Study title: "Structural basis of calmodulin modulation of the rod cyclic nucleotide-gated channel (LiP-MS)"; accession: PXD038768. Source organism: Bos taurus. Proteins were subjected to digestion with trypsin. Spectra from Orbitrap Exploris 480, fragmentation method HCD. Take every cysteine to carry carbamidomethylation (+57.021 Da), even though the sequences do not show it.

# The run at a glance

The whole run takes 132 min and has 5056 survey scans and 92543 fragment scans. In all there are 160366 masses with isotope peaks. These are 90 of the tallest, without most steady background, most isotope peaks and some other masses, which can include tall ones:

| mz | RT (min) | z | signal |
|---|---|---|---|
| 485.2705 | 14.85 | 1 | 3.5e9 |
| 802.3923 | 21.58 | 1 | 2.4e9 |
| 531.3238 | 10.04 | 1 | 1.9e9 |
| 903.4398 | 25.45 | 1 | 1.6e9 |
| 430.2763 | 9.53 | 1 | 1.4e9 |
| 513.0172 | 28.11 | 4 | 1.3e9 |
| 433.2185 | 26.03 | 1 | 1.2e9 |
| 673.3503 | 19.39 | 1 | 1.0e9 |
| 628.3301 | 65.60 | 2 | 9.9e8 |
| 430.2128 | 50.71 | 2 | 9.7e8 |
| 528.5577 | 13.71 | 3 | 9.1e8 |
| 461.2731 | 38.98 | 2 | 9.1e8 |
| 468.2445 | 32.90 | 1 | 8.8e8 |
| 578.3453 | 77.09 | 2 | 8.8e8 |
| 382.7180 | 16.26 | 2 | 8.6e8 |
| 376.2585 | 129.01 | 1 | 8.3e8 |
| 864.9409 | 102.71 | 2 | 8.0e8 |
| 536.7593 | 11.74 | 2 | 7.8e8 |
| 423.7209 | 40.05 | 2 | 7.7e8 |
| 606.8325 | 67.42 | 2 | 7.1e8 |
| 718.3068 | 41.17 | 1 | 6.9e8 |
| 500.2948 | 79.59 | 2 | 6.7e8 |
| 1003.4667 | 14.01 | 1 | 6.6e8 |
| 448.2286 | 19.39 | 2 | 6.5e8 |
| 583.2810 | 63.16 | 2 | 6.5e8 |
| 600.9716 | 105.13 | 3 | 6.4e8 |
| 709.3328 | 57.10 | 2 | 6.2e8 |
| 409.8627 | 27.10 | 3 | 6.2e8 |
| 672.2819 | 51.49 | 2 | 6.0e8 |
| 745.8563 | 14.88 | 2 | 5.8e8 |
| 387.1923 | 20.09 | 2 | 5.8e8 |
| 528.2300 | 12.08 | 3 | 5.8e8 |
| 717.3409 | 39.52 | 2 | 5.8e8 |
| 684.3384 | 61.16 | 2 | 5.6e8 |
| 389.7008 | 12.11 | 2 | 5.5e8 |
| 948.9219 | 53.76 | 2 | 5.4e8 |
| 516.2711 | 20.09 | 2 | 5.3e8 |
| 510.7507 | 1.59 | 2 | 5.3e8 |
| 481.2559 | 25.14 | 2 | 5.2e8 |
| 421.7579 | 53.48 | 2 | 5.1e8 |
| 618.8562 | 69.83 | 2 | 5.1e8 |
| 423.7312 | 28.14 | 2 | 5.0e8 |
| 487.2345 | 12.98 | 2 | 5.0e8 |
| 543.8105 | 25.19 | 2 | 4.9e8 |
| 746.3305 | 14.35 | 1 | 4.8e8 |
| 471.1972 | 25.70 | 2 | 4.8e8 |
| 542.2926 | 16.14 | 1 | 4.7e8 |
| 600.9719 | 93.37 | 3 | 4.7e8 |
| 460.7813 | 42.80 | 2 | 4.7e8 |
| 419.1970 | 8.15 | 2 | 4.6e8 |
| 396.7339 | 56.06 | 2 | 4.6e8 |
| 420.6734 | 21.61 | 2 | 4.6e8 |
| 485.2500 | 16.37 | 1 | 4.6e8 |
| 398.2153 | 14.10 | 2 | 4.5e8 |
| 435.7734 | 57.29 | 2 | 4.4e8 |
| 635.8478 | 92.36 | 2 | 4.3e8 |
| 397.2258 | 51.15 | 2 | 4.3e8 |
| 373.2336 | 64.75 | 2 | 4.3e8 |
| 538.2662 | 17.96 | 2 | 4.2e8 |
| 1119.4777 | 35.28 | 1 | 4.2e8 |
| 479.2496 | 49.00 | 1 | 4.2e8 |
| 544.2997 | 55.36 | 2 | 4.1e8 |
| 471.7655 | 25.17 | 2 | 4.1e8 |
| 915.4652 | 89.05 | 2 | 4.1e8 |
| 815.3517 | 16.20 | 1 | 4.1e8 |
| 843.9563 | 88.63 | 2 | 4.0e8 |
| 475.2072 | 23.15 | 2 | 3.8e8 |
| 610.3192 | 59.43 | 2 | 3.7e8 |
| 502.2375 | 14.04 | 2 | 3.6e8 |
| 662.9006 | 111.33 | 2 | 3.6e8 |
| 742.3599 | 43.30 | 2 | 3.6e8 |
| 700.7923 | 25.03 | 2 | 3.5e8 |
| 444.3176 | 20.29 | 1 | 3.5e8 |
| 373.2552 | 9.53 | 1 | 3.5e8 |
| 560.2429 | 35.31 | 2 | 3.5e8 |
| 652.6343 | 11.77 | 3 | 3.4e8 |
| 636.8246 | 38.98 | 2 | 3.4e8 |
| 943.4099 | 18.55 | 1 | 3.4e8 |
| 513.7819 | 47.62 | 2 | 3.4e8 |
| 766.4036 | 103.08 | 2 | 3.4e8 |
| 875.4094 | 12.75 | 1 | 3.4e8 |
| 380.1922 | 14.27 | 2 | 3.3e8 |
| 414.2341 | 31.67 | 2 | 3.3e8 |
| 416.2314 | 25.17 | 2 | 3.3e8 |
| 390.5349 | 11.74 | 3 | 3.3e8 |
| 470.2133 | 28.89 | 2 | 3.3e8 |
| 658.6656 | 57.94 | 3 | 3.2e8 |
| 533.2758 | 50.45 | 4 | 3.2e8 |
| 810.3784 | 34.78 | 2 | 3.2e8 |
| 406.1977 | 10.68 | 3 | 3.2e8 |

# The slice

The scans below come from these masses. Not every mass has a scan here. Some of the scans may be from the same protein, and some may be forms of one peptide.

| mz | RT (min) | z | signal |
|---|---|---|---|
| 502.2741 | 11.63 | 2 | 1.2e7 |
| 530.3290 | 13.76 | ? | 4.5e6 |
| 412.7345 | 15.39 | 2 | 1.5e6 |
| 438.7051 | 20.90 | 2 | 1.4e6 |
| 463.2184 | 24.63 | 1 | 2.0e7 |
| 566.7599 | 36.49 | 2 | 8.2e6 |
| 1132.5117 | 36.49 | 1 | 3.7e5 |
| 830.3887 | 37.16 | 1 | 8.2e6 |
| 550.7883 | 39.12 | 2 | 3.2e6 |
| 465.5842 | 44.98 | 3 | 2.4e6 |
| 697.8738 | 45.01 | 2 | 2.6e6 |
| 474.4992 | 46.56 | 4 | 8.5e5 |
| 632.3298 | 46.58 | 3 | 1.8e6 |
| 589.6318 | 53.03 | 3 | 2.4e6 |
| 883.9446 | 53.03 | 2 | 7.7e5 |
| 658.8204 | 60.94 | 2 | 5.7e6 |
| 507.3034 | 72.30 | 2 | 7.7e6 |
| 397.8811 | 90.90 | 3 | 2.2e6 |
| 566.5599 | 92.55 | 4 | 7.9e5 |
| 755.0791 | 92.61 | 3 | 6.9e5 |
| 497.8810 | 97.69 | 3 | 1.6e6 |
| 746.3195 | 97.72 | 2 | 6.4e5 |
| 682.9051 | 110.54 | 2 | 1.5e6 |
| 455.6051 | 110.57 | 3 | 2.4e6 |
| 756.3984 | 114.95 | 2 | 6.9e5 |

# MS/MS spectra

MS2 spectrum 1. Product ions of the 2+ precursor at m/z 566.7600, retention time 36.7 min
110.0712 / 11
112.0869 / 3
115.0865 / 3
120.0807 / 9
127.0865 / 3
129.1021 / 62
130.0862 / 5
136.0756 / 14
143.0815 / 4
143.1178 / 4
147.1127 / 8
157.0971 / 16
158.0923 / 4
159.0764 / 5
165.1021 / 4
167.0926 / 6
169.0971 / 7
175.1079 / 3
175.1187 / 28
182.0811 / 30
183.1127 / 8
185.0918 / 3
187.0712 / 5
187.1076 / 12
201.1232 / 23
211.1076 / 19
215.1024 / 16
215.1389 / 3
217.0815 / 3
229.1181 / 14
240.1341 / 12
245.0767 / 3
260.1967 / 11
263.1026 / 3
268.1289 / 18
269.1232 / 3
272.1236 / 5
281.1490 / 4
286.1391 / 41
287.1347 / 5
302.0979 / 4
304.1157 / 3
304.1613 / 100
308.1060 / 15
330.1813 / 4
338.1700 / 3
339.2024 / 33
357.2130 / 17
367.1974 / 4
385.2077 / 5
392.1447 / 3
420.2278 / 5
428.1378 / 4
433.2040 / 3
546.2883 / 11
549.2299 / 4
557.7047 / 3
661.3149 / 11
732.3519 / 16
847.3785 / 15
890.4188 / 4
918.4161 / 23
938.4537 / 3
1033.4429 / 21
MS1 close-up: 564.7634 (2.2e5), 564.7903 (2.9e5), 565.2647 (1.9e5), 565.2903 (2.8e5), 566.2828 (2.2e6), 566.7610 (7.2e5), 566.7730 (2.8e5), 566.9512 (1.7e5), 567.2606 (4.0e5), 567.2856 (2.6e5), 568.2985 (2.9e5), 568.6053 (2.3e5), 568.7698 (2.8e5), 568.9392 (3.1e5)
Labelled peaks:
immonium R-NH3: 112.0869
y1-NH3: 158.0923
internal DA-CO: 159.0764
y1: 175.1187
internal DA: 187.0712
a2: 187.1076
internal DL-CO: 201.1232
b2: 215.1024
internal DL: 229.1181
b3-H2O: 268.1289
b3: 286.1391
y2-NH3: 287.1347
internal DAD: 302.0979
y2: 304.1613
y3: 433.2040
y4: 546.2883
y5: 661.3149
y6: 732.3519
y7: 847.3785
y8: 918.4161
y9: 1033.4429
Proposed sequence: VDADADLEER, probability 99%
Protein: Charged multivesicular body protein 2A (CHMP2A, Q3T0U5)

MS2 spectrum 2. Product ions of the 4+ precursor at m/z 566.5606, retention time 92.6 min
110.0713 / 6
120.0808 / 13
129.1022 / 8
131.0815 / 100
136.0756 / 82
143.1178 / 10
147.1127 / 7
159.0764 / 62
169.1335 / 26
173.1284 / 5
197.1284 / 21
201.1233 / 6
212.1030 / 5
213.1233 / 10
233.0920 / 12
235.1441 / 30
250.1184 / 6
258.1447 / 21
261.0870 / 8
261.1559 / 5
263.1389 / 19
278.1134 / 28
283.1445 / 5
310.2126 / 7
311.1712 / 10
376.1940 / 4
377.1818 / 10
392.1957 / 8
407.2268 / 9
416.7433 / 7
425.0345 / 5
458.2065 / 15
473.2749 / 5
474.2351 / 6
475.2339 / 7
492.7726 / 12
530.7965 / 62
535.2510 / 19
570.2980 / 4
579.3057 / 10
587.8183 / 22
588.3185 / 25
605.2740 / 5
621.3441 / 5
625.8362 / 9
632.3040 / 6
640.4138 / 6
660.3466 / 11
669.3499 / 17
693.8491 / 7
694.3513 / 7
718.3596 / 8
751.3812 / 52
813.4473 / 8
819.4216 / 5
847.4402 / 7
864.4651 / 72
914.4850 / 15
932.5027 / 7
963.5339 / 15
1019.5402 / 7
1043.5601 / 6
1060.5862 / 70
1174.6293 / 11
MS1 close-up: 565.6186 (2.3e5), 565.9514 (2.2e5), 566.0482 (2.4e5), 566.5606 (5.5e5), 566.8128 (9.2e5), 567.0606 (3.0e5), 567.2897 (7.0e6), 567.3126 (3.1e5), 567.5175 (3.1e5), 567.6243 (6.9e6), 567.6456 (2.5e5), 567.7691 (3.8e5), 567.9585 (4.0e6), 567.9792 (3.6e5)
Labelled peaks:
immonium H: 110.0713
immonium F: 120.0808
y1-H2O: 129.1022
y2^2+: 131.0815
y1: 147.1127
y2: 261.1559
y7^2+: 407.2268
b8^2+: 416.7433
b12^2+: 625.8362
b13-H2O^2+: 660.3466
b13^2+: 669.3499
y7: 813.4473
Proposed sequence: RTVPLAGHVGFDSLPDQLVNK, probability 35% / none of these, probability 65%
Protein: Septin-6 (SEPTIN6, Q3SZN0), if the peptide is right

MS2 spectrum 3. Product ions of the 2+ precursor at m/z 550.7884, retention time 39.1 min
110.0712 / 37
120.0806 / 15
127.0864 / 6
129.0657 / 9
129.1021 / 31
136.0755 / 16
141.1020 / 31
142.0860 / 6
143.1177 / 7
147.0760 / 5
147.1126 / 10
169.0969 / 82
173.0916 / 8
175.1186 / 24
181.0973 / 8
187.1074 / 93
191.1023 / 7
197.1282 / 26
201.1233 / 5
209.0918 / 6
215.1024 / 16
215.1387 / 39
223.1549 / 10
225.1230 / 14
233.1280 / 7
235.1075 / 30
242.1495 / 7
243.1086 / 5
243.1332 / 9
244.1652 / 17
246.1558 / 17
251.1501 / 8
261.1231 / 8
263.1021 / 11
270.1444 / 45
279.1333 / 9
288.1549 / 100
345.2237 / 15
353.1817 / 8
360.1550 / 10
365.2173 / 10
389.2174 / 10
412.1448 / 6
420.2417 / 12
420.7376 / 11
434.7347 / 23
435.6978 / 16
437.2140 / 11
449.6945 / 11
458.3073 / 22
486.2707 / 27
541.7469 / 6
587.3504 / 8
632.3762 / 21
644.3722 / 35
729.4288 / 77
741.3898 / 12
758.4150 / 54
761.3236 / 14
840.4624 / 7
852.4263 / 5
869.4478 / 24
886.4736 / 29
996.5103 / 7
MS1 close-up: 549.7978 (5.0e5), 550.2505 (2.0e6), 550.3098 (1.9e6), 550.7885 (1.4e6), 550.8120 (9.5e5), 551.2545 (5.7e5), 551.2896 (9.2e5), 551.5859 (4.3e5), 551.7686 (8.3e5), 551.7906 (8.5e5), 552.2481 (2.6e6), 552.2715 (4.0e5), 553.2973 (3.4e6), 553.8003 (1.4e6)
Labelled peaks:
y1: 175.1186
a2: 187.1074
b2: 215.1024
y2: 246.1558
y3: 345.2237
y8-H2O^2+: 434.7347
y4: 458.3073
y5: 587.3504
y6: 644.3722
y7-NH3: 741.3898
y7: 758.4150
y8-NH3: 869.4478
y8: 886.4736
Proposed sequence: DVQNGELVAR, probability 99%
Protein: NADP-retinol dehydrogenase (RDH11, A0AAA9T8I6)

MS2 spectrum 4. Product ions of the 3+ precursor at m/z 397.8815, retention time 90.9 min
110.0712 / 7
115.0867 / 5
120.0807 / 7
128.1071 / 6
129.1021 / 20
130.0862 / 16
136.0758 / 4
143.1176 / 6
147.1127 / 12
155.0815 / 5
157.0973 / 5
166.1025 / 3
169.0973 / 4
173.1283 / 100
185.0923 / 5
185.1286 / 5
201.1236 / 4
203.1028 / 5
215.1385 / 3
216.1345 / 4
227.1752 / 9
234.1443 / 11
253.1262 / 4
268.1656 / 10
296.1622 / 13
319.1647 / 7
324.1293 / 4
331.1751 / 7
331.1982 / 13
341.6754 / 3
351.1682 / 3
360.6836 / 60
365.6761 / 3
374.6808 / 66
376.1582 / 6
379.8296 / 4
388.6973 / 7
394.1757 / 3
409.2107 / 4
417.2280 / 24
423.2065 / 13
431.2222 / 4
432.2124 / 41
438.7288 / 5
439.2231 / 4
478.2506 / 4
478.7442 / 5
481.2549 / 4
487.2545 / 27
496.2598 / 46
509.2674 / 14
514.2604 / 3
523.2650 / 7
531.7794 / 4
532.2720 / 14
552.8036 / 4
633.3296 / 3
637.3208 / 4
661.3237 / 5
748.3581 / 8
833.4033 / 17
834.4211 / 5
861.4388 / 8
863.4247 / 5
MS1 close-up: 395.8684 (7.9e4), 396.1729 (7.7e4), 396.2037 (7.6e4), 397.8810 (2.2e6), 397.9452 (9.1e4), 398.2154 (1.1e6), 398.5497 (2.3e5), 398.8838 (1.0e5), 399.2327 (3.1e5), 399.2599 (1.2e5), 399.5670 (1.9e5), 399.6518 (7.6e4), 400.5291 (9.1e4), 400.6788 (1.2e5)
Labelled peaks:
y1-H2O: 129.1021
y1-NH3: 130.0862
y1: 147.1127
y3-H2O^2+: 157.0973
y3^2+: 166.1025
a2: 173.1283
b2: 201.1236
y2-H2O: 216.1345
y2: 234.1443
internal PAV: 268.1656
y9^3+: 331.1751
y3: 331.1982
y8-H2O^2+: 438.7288
y8-NH3^2+: 439.2231
y9-H2O^2+: 487.2545
y9^2+: 496.2598
y10^2+: 552.8036
internal PAVLE[Cation:Ca]I: 661.3237
b7: 748.3581
b8: 861.4388
Proposed sequence: SIPAVLEIPSK + a calcium ion in place of two protons (+37.947 Da) (site open), probability 90%
Protein: V-type proton ATPase subunit F (ATP6V1F, Q28029)

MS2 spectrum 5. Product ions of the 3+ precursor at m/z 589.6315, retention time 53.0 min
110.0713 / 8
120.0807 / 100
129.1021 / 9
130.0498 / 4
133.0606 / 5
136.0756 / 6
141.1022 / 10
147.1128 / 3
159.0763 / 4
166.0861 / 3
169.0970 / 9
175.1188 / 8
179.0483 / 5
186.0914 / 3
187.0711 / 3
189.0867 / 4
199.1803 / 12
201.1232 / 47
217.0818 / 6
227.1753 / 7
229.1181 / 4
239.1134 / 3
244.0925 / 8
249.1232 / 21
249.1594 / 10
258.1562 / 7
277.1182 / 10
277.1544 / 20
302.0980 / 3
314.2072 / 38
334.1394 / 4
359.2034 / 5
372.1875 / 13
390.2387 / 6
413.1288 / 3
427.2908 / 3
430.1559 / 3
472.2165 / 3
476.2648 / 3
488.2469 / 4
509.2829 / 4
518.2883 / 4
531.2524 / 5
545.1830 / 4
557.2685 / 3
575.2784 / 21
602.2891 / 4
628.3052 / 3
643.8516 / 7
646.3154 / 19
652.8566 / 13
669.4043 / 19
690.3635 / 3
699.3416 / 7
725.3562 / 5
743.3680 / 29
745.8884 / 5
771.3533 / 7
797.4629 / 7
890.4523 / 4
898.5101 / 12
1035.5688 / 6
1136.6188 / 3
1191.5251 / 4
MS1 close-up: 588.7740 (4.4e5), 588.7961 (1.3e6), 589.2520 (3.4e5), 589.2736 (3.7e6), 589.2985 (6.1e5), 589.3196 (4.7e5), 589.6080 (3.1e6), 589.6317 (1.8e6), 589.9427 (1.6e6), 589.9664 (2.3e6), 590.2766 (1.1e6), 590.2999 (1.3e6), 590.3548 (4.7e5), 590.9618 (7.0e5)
Labelled peaks:
immonium H: 110.0713
immonium F: 120.0807
y1: 175.1188
a2: 249.1232
b2: 277.1182
b3: 334.1394
y9-H2O^2+: 509.2829
y9^2+: 518.2883
y12-H2O^2+: 643.8516
y12^2+: 652.8566
y6: 669.4043
y14^2+: 745.8884
y7: 797.4629
y8: 898.5101
y9: 1035.5688
y10: 1136.6188
Proposed sequence: FEGEPATHTQPGVQLR, probability 99%
Protein: Septin-6 (SEPTIN6, Q3SZN0)

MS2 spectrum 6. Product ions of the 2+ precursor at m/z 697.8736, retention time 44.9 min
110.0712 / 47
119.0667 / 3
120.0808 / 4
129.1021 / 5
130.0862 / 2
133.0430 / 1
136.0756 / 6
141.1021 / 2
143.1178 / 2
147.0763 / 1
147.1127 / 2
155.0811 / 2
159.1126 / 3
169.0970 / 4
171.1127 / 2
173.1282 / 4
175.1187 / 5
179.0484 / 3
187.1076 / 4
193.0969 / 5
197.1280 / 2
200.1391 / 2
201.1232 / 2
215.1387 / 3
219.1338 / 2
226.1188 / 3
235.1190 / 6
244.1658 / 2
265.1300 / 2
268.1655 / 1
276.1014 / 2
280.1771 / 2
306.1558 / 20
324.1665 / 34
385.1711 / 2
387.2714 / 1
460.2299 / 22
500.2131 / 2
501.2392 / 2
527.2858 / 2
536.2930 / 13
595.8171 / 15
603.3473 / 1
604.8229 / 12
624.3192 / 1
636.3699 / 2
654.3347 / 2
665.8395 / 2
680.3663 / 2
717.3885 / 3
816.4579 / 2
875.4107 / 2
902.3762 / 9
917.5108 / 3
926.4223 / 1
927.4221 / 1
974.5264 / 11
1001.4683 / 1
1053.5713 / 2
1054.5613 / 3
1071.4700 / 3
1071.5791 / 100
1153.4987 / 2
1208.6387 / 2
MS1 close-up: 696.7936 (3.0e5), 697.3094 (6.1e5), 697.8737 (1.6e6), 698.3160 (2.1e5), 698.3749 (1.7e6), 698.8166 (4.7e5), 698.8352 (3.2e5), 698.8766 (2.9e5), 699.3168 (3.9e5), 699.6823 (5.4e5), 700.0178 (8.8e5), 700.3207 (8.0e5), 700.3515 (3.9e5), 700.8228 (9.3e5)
Labelled peaks:
immonium H: 110.0712
internal PG: 155.0811
a2: 159.1126
b2-H2O: 169.0970
internal TV-CO: 173.1282
y1: 175.1187
b2: 187.1076
internal TV: 201.1232
internal HP: 235.1190
b3-H2O: 306.1558
b3: 324.1665
y3: 387.2714
b5-H2O: 460.2299
y10-H2O^2+: 527.2858
y10^2+: 536.2930
y11-H2O^2+: 595.8171
y5: 603.3473
y11^2+: 604.8229
y6: 717.3885
y7: 816.4579
y8: 917.5108
y9: 974.5264
y10-H2O: 1053.5713
y10-NH3: 1054.5613
y10: 1071.5791
y11: 1208.6387
Proposed sequence: SVHPGTVNSELVR, probability 99%
Protein: NADP-retinol dehydrogenase (RDH11, A0AAA9T8I6)

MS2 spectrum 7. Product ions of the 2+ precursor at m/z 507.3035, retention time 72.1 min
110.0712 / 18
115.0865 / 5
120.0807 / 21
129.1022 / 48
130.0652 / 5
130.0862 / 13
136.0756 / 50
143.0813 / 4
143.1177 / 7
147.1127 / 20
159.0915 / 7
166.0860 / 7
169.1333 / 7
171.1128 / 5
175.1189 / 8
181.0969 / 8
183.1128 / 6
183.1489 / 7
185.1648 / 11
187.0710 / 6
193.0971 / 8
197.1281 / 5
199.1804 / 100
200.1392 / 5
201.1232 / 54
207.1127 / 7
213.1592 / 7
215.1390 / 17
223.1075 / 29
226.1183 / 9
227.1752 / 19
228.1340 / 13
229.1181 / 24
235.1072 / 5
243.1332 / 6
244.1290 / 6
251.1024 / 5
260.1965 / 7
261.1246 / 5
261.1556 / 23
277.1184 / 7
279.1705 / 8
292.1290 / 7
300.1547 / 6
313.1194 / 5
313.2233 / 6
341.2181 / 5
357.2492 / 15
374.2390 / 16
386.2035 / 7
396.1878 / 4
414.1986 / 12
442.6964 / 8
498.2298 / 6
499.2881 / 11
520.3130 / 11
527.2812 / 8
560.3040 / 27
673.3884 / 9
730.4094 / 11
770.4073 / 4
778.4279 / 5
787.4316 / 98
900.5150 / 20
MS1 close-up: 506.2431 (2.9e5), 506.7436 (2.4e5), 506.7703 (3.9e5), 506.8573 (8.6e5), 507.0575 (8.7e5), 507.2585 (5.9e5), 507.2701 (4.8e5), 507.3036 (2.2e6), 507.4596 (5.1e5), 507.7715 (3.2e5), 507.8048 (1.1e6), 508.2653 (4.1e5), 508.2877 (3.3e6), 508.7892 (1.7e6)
Labelled peaks:
y1-H2O: 129.1022
y1-NH3: 130.0862
y1: 147.1127
a2: 199.1804
b2: 227.1752
internal LGG: 228.1340
y2-NH3: 244.1290
y2: 261.1556
internal IGE: 300.1547
a4: 313.2233
b4: 341.2181
y3: 374.2390
internal GELN: 414.1986
y5: 560.3040
y6: 673.3884
y7: 730.4094
y8-NH3: 770.4073
y8: 787.4316
y9: 900.5150
Proposed sequence: LLGGIGELNK, probability 99%
Protein: V-type proton ATPase subunit F (ATP6V1F, Q28029)

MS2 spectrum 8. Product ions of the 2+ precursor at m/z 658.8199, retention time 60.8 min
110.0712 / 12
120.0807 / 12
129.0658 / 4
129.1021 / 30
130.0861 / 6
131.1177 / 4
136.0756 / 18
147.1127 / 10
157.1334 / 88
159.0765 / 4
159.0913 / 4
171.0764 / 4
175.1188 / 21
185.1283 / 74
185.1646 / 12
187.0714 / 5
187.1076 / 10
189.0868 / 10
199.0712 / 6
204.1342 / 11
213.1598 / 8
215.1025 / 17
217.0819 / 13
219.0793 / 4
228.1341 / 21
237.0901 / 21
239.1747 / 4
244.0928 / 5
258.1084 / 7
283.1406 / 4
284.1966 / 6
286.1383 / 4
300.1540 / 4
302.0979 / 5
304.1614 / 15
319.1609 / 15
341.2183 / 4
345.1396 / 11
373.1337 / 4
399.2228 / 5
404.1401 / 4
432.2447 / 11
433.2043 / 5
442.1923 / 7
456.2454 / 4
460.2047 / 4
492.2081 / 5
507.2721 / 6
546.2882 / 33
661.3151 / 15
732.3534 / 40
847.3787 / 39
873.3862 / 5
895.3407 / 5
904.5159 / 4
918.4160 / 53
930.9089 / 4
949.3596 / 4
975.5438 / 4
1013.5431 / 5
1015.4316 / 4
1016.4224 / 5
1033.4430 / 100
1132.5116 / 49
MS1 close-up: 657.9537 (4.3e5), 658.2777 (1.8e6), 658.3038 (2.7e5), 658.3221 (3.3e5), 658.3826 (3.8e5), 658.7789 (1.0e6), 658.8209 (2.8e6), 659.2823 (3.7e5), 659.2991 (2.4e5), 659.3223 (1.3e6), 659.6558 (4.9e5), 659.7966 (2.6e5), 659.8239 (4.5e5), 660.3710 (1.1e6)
Relative to scan 1, this peptide measures about 184.12 Da heavier. Shared peaks include scan 1's y2, y3, y4, y5, y6, y7, y8 and y9. Shifted by that mass: that scan's b2 to 399.2228 (b4 here).
Labelled peaks:
a2: 157.1334
internal DA-CO: 159.0765
y1: 175.1188
b2: 185.1283
internal LV-CO: 185.1646
internal DA: 187.0714
internal VD-CO: 187.1076
internal LV: 213.1598
internal VD: 215.1025
internal ADA: 258.1084
b3: 284.1966
internal VDA: 286.1383
internal ADL: 300.1540
internal DAD: 302.0979
y2: 304.1614
internal DADA: 373.1337
b4: 399.2228
y3: 433.2043
y4: 546.2882
y5: 661.3151
y6: 732.3534
y7: 847.3787
y8: 918.4160
y9-H2O: 1015.4316
y9-NH3: 1016.4224
y9: 1033.4430
y10: 1132.5116
Proposed sequence: ALVDADADLEER, probability 99%
Protein: Charged multivesicular body protein 2A (CHMP2A, Q3T0U5)

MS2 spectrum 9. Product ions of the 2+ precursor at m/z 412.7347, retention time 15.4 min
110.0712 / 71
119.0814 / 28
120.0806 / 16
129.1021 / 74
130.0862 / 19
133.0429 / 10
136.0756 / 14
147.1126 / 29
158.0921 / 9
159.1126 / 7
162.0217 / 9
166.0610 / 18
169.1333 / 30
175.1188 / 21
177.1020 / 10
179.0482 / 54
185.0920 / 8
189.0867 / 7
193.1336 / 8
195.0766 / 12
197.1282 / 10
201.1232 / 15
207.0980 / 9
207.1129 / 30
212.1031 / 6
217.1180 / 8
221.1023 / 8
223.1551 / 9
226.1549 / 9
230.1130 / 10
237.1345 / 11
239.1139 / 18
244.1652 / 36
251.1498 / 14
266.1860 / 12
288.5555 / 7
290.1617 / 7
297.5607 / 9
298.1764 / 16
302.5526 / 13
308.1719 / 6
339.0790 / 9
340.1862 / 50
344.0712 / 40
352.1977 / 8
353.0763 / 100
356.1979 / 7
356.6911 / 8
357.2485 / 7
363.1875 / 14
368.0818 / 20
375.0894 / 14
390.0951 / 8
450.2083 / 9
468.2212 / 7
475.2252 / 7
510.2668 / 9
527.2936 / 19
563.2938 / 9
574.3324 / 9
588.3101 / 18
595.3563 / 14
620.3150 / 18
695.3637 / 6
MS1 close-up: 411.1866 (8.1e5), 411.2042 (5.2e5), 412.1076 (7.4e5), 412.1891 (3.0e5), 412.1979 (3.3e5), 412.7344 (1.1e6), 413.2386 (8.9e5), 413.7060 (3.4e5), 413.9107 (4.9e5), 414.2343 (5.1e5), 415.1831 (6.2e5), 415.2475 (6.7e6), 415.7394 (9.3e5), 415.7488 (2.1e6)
Labelled peaks:
immonium H: 110.0712
y1-H2O: 129.1021
y1-NH3: 130.0862
y1: 147.1126
b2-H2O: 212.1031
y2-H2O: 226.1549
b2: 230.1130
y2: 244.1652
internal HTL: 352.1977
y3: 357.2485
b4-H2O: 450.2083
b4: 468.2212
b5-H2O: 563.2938
y5: 595.3563
Proposed sequence: TQHTLPK, probability 95%
Protein: NADP-retinol dehydrogenase (RDH11, A0AAA9T8I6)

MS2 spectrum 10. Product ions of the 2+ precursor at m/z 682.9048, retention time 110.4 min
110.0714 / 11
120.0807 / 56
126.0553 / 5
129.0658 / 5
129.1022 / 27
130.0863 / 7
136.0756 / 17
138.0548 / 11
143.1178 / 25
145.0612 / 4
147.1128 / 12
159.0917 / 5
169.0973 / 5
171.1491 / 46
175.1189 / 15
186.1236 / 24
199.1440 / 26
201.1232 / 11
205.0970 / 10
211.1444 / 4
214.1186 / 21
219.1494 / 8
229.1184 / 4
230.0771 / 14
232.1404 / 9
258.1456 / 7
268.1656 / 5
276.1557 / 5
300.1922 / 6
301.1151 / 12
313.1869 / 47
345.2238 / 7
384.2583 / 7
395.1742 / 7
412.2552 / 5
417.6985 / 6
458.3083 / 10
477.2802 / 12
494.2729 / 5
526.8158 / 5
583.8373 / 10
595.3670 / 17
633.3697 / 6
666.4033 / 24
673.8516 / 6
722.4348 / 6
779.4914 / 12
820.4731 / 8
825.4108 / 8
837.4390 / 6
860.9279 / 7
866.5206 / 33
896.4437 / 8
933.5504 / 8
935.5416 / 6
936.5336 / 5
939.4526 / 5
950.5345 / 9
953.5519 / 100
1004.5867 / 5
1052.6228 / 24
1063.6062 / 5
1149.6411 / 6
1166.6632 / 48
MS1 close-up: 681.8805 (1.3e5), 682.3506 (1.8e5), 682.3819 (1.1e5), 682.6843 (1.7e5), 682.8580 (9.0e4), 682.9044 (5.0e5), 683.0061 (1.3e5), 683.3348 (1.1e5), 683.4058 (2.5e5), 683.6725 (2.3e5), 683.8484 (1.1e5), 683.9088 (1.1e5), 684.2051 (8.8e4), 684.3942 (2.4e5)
Labelled peaks:
immonium H: 110.0714
a2: 171.1491
y1: 175.1189
internal VN-CO: 186.1236
b2: 199.1440
internal SL: 201.1232
internal VN: 214.1186
y2: 232.1404
b3: 313.1869
y3: 345.2238
a4: 384.2583
b4: 412.2552
y4: 458.3083
y9^2+: 477.2802
y10^2+: 526.8158
y11^2+: 583.8373
y5: 595.3670
y12^2+: 633.3697
y6: 666.4033
y7: 779.4914
y8: 866.5206
y9-H2O: 935.5416
y9-NH3: 936.5336
y9: 953.5519
y10: 1052.6228
y11-NH3: 1149.6411
y11: 1166.6632
Proposed sequence: VVNVSSLAHLLGR, probability 99%
Protein: NADP-retinol dehydrogenase (RDH11, A0AAA9T8I6)

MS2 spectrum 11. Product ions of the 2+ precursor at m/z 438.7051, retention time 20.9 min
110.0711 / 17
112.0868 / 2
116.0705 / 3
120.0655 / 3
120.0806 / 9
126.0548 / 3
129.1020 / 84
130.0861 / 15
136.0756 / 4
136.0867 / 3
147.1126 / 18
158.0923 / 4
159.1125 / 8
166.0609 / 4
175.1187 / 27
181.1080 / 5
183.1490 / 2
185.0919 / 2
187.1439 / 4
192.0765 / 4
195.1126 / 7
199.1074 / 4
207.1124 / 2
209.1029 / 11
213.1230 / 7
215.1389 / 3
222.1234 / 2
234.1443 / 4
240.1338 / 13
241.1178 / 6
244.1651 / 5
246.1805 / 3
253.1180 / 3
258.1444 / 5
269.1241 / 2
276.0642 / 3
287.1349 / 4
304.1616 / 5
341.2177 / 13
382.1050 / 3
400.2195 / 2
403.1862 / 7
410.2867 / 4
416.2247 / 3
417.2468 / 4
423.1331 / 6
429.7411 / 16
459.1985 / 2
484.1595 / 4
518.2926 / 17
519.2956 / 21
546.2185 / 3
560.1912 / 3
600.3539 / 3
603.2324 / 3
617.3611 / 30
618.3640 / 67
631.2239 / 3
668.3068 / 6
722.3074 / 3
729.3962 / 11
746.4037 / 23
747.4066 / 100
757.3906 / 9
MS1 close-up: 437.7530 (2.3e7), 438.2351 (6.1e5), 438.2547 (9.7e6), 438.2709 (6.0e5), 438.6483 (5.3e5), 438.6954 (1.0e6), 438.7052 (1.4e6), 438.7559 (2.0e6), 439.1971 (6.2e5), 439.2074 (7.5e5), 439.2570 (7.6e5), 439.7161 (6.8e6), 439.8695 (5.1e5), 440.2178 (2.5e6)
Labelled peaks:
immonium H: 110.0711
immonium F: 120.0806
y1-H2O: 129.1020
y1-NH3: 130.0861
y1: 147.1126
a2: 181.1080
b2: 209.1029
y2: 246.1805
y6^2+: 403.1862
b4: 484.1595
a5: 603.2324
b5: 631.2239
y5: 668.3068
Proposed sequence: AHCDFVK, probability 65% / none of these, probability 35%
Protein: Septin-6 (SEPTIN6, Q3SZN0) (or a close relative), if the peptide is right

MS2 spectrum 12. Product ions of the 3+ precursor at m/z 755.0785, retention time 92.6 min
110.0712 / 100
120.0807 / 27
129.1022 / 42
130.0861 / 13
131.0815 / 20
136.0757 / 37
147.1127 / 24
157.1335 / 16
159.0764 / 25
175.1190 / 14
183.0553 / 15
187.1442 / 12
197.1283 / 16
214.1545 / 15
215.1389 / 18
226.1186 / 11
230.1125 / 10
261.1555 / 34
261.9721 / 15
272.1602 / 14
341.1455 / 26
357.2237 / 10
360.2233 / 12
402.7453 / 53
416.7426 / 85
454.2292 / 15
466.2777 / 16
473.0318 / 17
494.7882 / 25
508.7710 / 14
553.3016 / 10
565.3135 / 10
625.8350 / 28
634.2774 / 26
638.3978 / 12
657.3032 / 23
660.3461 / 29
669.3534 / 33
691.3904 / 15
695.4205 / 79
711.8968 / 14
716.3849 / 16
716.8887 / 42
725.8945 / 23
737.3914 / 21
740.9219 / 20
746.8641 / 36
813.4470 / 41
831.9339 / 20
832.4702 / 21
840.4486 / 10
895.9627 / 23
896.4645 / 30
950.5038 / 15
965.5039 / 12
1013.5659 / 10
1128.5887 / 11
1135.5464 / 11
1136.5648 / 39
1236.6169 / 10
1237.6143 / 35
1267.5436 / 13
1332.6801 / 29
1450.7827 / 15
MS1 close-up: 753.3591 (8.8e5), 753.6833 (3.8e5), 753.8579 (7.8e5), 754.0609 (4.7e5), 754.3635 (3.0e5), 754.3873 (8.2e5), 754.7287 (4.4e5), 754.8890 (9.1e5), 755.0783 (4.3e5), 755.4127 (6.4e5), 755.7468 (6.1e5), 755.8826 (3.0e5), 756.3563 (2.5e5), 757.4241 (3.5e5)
Labelled peaks:
immonium H: 110.0712
immonium F: 120.0807
y1-H2O: 129.1022
y1-NH3: 130.0861
y2^2+: 131.0815
y1: 147.1127
internal VP: 197.1283
y2: 261.1555
internal PDQ: 341.1455
b3: 357.2237
y3: 360.2233
b8^2+: 416.7426
internal LPDQ: 454.2292
b9^2+: 466.2777
b10^2+: 494.7882
internal PDQLV: 553.3016
b12^2+: 625.8350
b6: 638.3978
b13-H2O^2+: 660.3461
b13^2+: 669.3534
b7: 695.4205
b14-H2O^2+: 716.8887
b14^2+: 725.8945
y7: 813.4470
b16^2+: 831.9339
b17^2+: 895.9627
y17-H2O^2+: 896.4645
y9: 1013.5659
y10: 1128.5887
y12: 1332.6801
b14: 1450.7827
Proposed sequence: RTVPLAGHVGFDSLPDQLVNK, probability 99%
Protein: Septin-6 (SEPTIN6, Q3SZN0)

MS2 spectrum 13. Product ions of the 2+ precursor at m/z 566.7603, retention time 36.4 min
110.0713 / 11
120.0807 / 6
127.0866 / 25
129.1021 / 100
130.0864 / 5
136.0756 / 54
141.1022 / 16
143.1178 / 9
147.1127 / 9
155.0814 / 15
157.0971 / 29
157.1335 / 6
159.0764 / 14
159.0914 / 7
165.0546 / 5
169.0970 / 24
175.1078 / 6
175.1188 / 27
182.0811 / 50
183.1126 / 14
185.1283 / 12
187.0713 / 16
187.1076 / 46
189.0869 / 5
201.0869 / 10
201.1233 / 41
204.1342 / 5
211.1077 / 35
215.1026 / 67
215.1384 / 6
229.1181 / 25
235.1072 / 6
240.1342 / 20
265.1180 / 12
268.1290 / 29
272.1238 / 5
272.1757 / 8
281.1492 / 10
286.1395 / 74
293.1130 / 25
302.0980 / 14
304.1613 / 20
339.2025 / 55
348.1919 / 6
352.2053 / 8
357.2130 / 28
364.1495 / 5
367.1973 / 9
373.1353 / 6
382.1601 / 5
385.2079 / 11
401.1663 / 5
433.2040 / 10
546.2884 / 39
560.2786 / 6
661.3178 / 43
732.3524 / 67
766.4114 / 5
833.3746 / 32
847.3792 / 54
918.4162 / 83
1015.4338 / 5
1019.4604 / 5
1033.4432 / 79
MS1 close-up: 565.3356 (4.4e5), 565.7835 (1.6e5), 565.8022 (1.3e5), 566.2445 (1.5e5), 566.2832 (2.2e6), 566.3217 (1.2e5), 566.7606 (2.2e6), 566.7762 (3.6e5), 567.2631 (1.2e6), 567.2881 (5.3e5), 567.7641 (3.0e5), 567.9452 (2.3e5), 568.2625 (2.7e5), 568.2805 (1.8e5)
Same precursor as scan 1 and at about the same time. The peaks in common include scan 1's y2, y3, y4, y5, y6, y7, y8 and y9.
Labelled peaks:
internal DA-CO: 159.0764
y1: 175.1188
internal DA: 187.0713
a2: 187.1076
internal DL-CO: 201.1233
b2: 215.1026
internal DL: 229.1181
b3-H2O: 268.1290
b3: 286.1395
internal DAD: 302.0980
y2: 304.1613
internal DADA: 373.1353
b4: 401.1663
y3: 433.2040
y4: 546.2884
y5: 661.3178
y6: 732.3524
y7: 847.3792
y8: 918.4162
y9-H2O: 1015.4338
y9: 1033.4432
Proposed sequence: VDADADLEER, probability 99%
Protein: Charged multivesicular body protein 2A (CHMP2A, Q3T0U5)

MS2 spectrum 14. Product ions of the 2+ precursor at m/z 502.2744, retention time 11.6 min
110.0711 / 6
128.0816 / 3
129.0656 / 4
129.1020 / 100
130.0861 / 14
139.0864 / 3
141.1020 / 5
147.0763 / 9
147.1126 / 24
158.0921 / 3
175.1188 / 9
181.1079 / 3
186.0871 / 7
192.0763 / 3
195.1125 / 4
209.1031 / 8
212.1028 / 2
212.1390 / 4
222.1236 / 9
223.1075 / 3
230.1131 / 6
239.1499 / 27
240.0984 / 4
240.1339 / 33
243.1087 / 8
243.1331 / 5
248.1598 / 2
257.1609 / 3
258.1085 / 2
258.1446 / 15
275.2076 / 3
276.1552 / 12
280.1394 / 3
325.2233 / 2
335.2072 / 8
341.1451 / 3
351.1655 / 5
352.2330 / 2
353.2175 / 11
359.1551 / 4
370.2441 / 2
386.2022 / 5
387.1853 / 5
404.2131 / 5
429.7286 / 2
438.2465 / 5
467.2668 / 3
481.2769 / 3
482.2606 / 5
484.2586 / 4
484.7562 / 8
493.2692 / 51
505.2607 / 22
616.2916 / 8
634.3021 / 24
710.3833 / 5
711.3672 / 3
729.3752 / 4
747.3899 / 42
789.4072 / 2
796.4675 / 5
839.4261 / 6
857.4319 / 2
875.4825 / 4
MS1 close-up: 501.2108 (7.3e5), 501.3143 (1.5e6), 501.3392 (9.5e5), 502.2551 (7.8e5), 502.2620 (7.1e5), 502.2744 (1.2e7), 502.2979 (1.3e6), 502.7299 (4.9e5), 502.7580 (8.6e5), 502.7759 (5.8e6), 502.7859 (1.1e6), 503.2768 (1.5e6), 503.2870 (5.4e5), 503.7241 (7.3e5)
Labelled peaks:
y1-H2O: 129.1020
y1-NH3: 130.0861
y1: 147.1126
internal TQ-H2O: 212.1028
internal TQ: 230.1131
b2-H2O: 239.1499
internal QE-H2O: 240.0984
b2-NH3: 240.1339
internal LE: 243.1331
b2: 257.1609
internal QE: 258.1085
y2-H2O: 258.1446
y2: 276.1552
internal ETQ-H2O: 341.1451
b3-H2O: 352.2330
b3-NH3: 353.2175
internal ETQ: 359.1551
b3: 370.2441
y3-H2O: 386.2022
y3-NH3: 387.1853
y3: 404.2131
y7-NH3^2+: 429.7286
y7^2+: 438.2465
b4-H2O: 481.2769
b4-NH3: 482.2606
parent-H2O^2+: 493.2692
y4: 505.2607
y5-H2O: 616.2916
y5: 634.3021
b6-H2O: 710.3833
b6-NH3: 711.3672
y6-H2O: 729.3752
y6: 747.3899
b7-H2O: 839.4261
b7: 857.4319
y7: 875.4825
Proposed sequence: QKLETQEK, probability 99%
Protein: Charged multivesicular body protein 2A (CHMP2A, Q3T0U5)

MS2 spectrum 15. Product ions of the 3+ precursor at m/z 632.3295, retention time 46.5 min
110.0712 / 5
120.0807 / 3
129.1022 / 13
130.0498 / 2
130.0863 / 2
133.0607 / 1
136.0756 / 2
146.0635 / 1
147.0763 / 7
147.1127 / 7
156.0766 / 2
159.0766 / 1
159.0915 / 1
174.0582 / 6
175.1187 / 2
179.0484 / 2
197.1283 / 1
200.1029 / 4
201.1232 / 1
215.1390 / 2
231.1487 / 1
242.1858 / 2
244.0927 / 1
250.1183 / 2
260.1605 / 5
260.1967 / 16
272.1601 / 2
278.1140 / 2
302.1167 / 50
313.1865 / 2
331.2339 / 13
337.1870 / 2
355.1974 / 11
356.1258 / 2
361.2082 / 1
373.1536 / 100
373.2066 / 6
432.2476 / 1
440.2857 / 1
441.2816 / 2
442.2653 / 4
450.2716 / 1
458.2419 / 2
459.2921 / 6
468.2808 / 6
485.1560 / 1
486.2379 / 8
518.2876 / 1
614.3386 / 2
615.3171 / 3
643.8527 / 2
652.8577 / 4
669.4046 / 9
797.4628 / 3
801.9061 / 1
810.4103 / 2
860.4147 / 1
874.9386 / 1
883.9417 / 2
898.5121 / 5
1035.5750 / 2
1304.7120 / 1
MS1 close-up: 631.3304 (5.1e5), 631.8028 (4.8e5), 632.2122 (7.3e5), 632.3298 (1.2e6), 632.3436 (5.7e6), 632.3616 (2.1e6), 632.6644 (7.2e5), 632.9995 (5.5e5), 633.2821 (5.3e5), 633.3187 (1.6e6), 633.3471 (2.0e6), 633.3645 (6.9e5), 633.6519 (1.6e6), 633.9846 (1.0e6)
Relative to scan 5, this peptide measures about 128.09 Da heavier. The peaks in common include that scan's y1, y6, y7, y8, y9, y9^2+ and y12^2+.
Labelled peaks:
immonium H: 110.0712
immonium F: 120.0807
y1: 175.1187
y9^2+: 518.2876
y12-H2O^2+: 643.8527
y12^2+: 652.8577
y6: 669.4046
y7: 797.4628
y15^2+: 810.4103
b8: 860.4147
y16-H2O^2+: 874.9386
y16^2+: 883.9417
y8: 898.5121
y9: 1035.5750
y12: 1304.7120
Proposed sequence: KFEGEPATHTQPGVQLR, probability 90%
Protein: Septin-6 (SEPTIN6, Q3SZN0)

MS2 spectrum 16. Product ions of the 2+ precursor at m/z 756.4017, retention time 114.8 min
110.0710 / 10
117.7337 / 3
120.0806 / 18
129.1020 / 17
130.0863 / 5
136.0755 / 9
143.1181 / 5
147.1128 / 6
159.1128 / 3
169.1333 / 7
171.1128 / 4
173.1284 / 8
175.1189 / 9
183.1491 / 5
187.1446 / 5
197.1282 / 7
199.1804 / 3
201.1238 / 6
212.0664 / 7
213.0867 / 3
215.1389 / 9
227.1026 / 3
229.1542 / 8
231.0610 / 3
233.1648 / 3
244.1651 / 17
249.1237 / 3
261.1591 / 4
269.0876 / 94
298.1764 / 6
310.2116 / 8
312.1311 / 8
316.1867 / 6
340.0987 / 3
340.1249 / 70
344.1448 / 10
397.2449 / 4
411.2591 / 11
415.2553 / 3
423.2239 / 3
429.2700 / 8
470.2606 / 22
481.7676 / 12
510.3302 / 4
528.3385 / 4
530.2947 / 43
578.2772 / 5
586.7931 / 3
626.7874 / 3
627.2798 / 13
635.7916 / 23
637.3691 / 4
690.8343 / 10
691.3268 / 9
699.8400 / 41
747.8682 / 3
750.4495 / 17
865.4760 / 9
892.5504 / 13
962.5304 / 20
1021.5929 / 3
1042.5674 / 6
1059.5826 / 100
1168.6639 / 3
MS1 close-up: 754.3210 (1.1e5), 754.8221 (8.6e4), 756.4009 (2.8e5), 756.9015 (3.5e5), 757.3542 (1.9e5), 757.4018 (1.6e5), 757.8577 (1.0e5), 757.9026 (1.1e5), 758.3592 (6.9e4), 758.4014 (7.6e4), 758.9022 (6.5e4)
Labelled peaks:
immonium F: 120.0806
y1-H2O: 129.1020
y1-NH3: 130.0863
y1: 147.1128
b2: 231.0610
y2: 244.1651
b3: 344.1448
y4: 470.2606
y8: 892.5504
y9: 1021.5929
y10: 1168.6639
Proposed sequence: DDIFEPVLIPEPK, probability 80% / none of these, probability 20%
Protein: Cytoskeleton-associated protein 5 (CKAP5, A0AAA9T894), if the peptide is right

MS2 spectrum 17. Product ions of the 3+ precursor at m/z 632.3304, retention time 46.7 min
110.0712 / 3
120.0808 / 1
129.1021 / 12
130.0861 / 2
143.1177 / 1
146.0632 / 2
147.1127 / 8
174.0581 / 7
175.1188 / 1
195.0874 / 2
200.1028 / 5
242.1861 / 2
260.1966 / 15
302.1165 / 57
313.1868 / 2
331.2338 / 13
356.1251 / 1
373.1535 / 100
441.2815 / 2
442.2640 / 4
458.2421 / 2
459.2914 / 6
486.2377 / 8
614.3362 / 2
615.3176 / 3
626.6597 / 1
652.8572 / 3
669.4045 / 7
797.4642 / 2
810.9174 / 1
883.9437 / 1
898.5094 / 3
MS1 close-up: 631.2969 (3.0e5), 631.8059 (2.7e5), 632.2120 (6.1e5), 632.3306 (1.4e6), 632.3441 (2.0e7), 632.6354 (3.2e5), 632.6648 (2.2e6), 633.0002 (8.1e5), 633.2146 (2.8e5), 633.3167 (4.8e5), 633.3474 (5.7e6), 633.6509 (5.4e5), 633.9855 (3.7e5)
Same precursor as scan 15 and at about the same time. Recurring here: scan 15's y1, y6, y7, y8, y12^2+ and y16^2+.
Labelled peaks:
immonium H: 110.0712
immonium F: 120.0808
y1: 175.1188
parent-NH3^3+: 626.6597
y12^2+: 652.8572
y6: 669.4045
y7: 797.4642
y16^2+: 883.9437
y8: 898.5094
Proposed sequence: KFEGEPATHTQPGVQLR, probability 90%
Protein: Septin-6 (SEPTIN6, Q3SZN0)

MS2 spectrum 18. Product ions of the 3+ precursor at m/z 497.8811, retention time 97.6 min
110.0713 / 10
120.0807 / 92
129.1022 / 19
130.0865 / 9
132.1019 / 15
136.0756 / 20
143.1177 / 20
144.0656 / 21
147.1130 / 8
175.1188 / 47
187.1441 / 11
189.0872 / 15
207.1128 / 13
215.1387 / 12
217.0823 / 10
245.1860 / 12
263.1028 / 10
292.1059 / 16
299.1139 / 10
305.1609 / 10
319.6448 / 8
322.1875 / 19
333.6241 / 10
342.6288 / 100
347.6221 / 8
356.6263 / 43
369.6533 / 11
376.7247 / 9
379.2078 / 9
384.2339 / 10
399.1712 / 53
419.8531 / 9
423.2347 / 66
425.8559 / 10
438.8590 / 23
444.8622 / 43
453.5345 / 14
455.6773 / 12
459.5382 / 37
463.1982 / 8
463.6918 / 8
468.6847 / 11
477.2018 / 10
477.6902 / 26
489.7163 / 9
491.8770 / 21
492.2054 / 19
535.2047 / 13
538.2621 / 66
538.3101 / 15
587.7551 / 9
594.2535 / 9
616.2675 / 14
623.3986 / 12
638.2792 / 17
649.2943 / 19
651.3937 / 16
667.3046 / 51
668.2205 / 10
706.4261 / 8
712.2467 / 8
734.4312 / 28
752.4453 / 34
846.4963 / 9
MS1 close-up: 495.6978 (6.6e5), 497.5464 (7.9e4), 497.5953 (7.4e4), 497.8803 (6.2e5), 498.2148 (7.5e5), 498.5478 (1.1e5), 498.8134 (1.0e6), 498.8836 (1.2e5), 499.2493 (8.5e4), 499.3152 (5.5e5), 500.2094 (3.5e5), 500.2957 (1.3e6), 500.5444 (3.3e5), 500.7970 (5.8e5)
Labelled peaks:
immonium F: 120.0807
y1: 175.1188
a2: 189.0872
b2: 217.0823
y2-NH3: 305.1609
y2: 322.1875
y3: 423.2347
y10^3+: 425.8559
y11^3+: 459.5382
parent-H2O^3+: 491.8770
parent-NH3^3+: 492.2054
y4: 538.2621
y9^2+: 587.7551
y10^2+: 638.2792
y5-H2O: 649.2943
y5: 667.3046
b6: 712.2467
Proposed sequence: DTTINEIEDTFR + a calcium ion in place of two protons (+37.947 Da) (site open), probability 90%
Protein: V-type proton ATPase subunit F (ATP6V1F, Q28029)

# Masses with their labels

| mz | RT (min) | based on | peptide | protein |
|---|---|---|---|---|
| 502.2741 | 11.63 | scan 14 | QKLETQEK | CHMP2A |
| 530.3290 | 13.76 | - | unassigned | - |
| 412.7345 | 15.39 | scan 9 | TQHTLPK | RDH11 |
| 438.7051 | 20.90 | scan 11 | AHCDFVK (uncertain) | SEPTIN6 (or a close relative), if the peptide is right |
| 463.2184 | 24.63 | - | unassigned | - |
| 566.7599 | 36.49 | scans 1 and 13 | VDADADLEER | CHMP2A |
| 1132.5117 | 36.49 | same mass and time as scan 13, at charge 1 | VDADADLEER | CHMP2A |
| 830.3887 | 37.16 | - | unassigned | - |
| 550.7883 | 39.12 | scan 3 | DVQNGELVAR | RDH11 |
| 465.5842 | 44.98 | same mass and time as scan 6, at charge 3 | SVHPGTVNSELVR | RDH11 |
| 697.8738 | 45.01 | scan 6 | SVHPGTVNSELVR | RDH11 |
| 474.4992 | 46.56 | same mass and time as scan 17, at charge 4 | KFEGEPATHTQPGVQLR | SEPTIN6 |
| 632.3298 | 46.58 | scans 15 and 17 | KFEGEPATHTQPGVQLR | SEPTIN6 |
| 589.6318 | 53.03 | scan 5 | FEGEPATHTQPGVQLR | SEPTIN6 |
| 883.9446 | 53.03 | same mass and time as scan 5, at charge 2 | FEGEPATHTQPGVQLR | SEPTIN6 |
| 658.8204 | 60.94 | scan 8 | ALVDADADLEER | CHMP2A |
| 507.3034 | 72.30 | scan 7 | LLGGIGELNK | ATP6V1F |
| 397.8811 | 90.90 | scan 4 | SIPAVLEIPSK plus a calcium ion in place of two protons (+37.947 Da), site not determined | ATP6V1F |
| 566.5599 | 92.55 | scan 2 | RTVPLAGHVGFDSLPDQLVNK (only a guess) | SEPTIN6, if the peptide is right |
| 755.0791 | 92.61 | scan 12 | RTVPLAGHVGFDSLPDQLVNK | SEPTIN6 |
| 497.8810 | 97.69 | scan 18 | DTTINEIEDTFR plus a calcium ion in place of two protons (+37.947 Da), site not determined | ATP6V1F |
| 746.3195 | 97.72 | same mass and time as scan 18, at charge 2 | DTTINEIEDTFR with a calcium ion in place of two protons (+37.947 Da) (unlocalised) | ATP6V1F |
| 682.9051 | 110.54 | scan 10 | VVNVSSLAHLLGR | RDH11 |
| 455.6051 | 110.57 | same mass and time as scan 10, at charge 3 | VVNVSSLAHLLGR | RDH11 |
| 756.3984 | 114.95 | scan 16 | DDIFEPVLIPEPK (uncertain) | CKAP5, if the peptide is right |

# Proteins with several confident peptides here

- Scans 1, 8, 13 and 14: 3 peptides of Charged multivesicular body protein 2A (CHMP2A, Q3T0U5). These scans cover residues 34-41 and 204-215 of its 222 residues.
- Scans 3, 6, 9 and 10: 4 peptides of NADP-retinol dehydrogenase (RDH11, A0AAA9T8I6). These scans cover residues 191-200, 289-301, 348-360 and 453-459 of its 459 residues.
- Scans 4, 7 and 18: 3 peptides of V-type proton ATPase subunit F (ATP6V1F, Q28029). These scans cover residues 21-30, 42-53 and 84-94 of its 119 residues.
- Scans 5, 12, 15 and 17: 3 peptides of Septin-6 (SEPTIN6, Q3SZN0). These scans cover residues 15-35 and 66-82 of its 427 residues. Scans 2 and 11 may belong here too.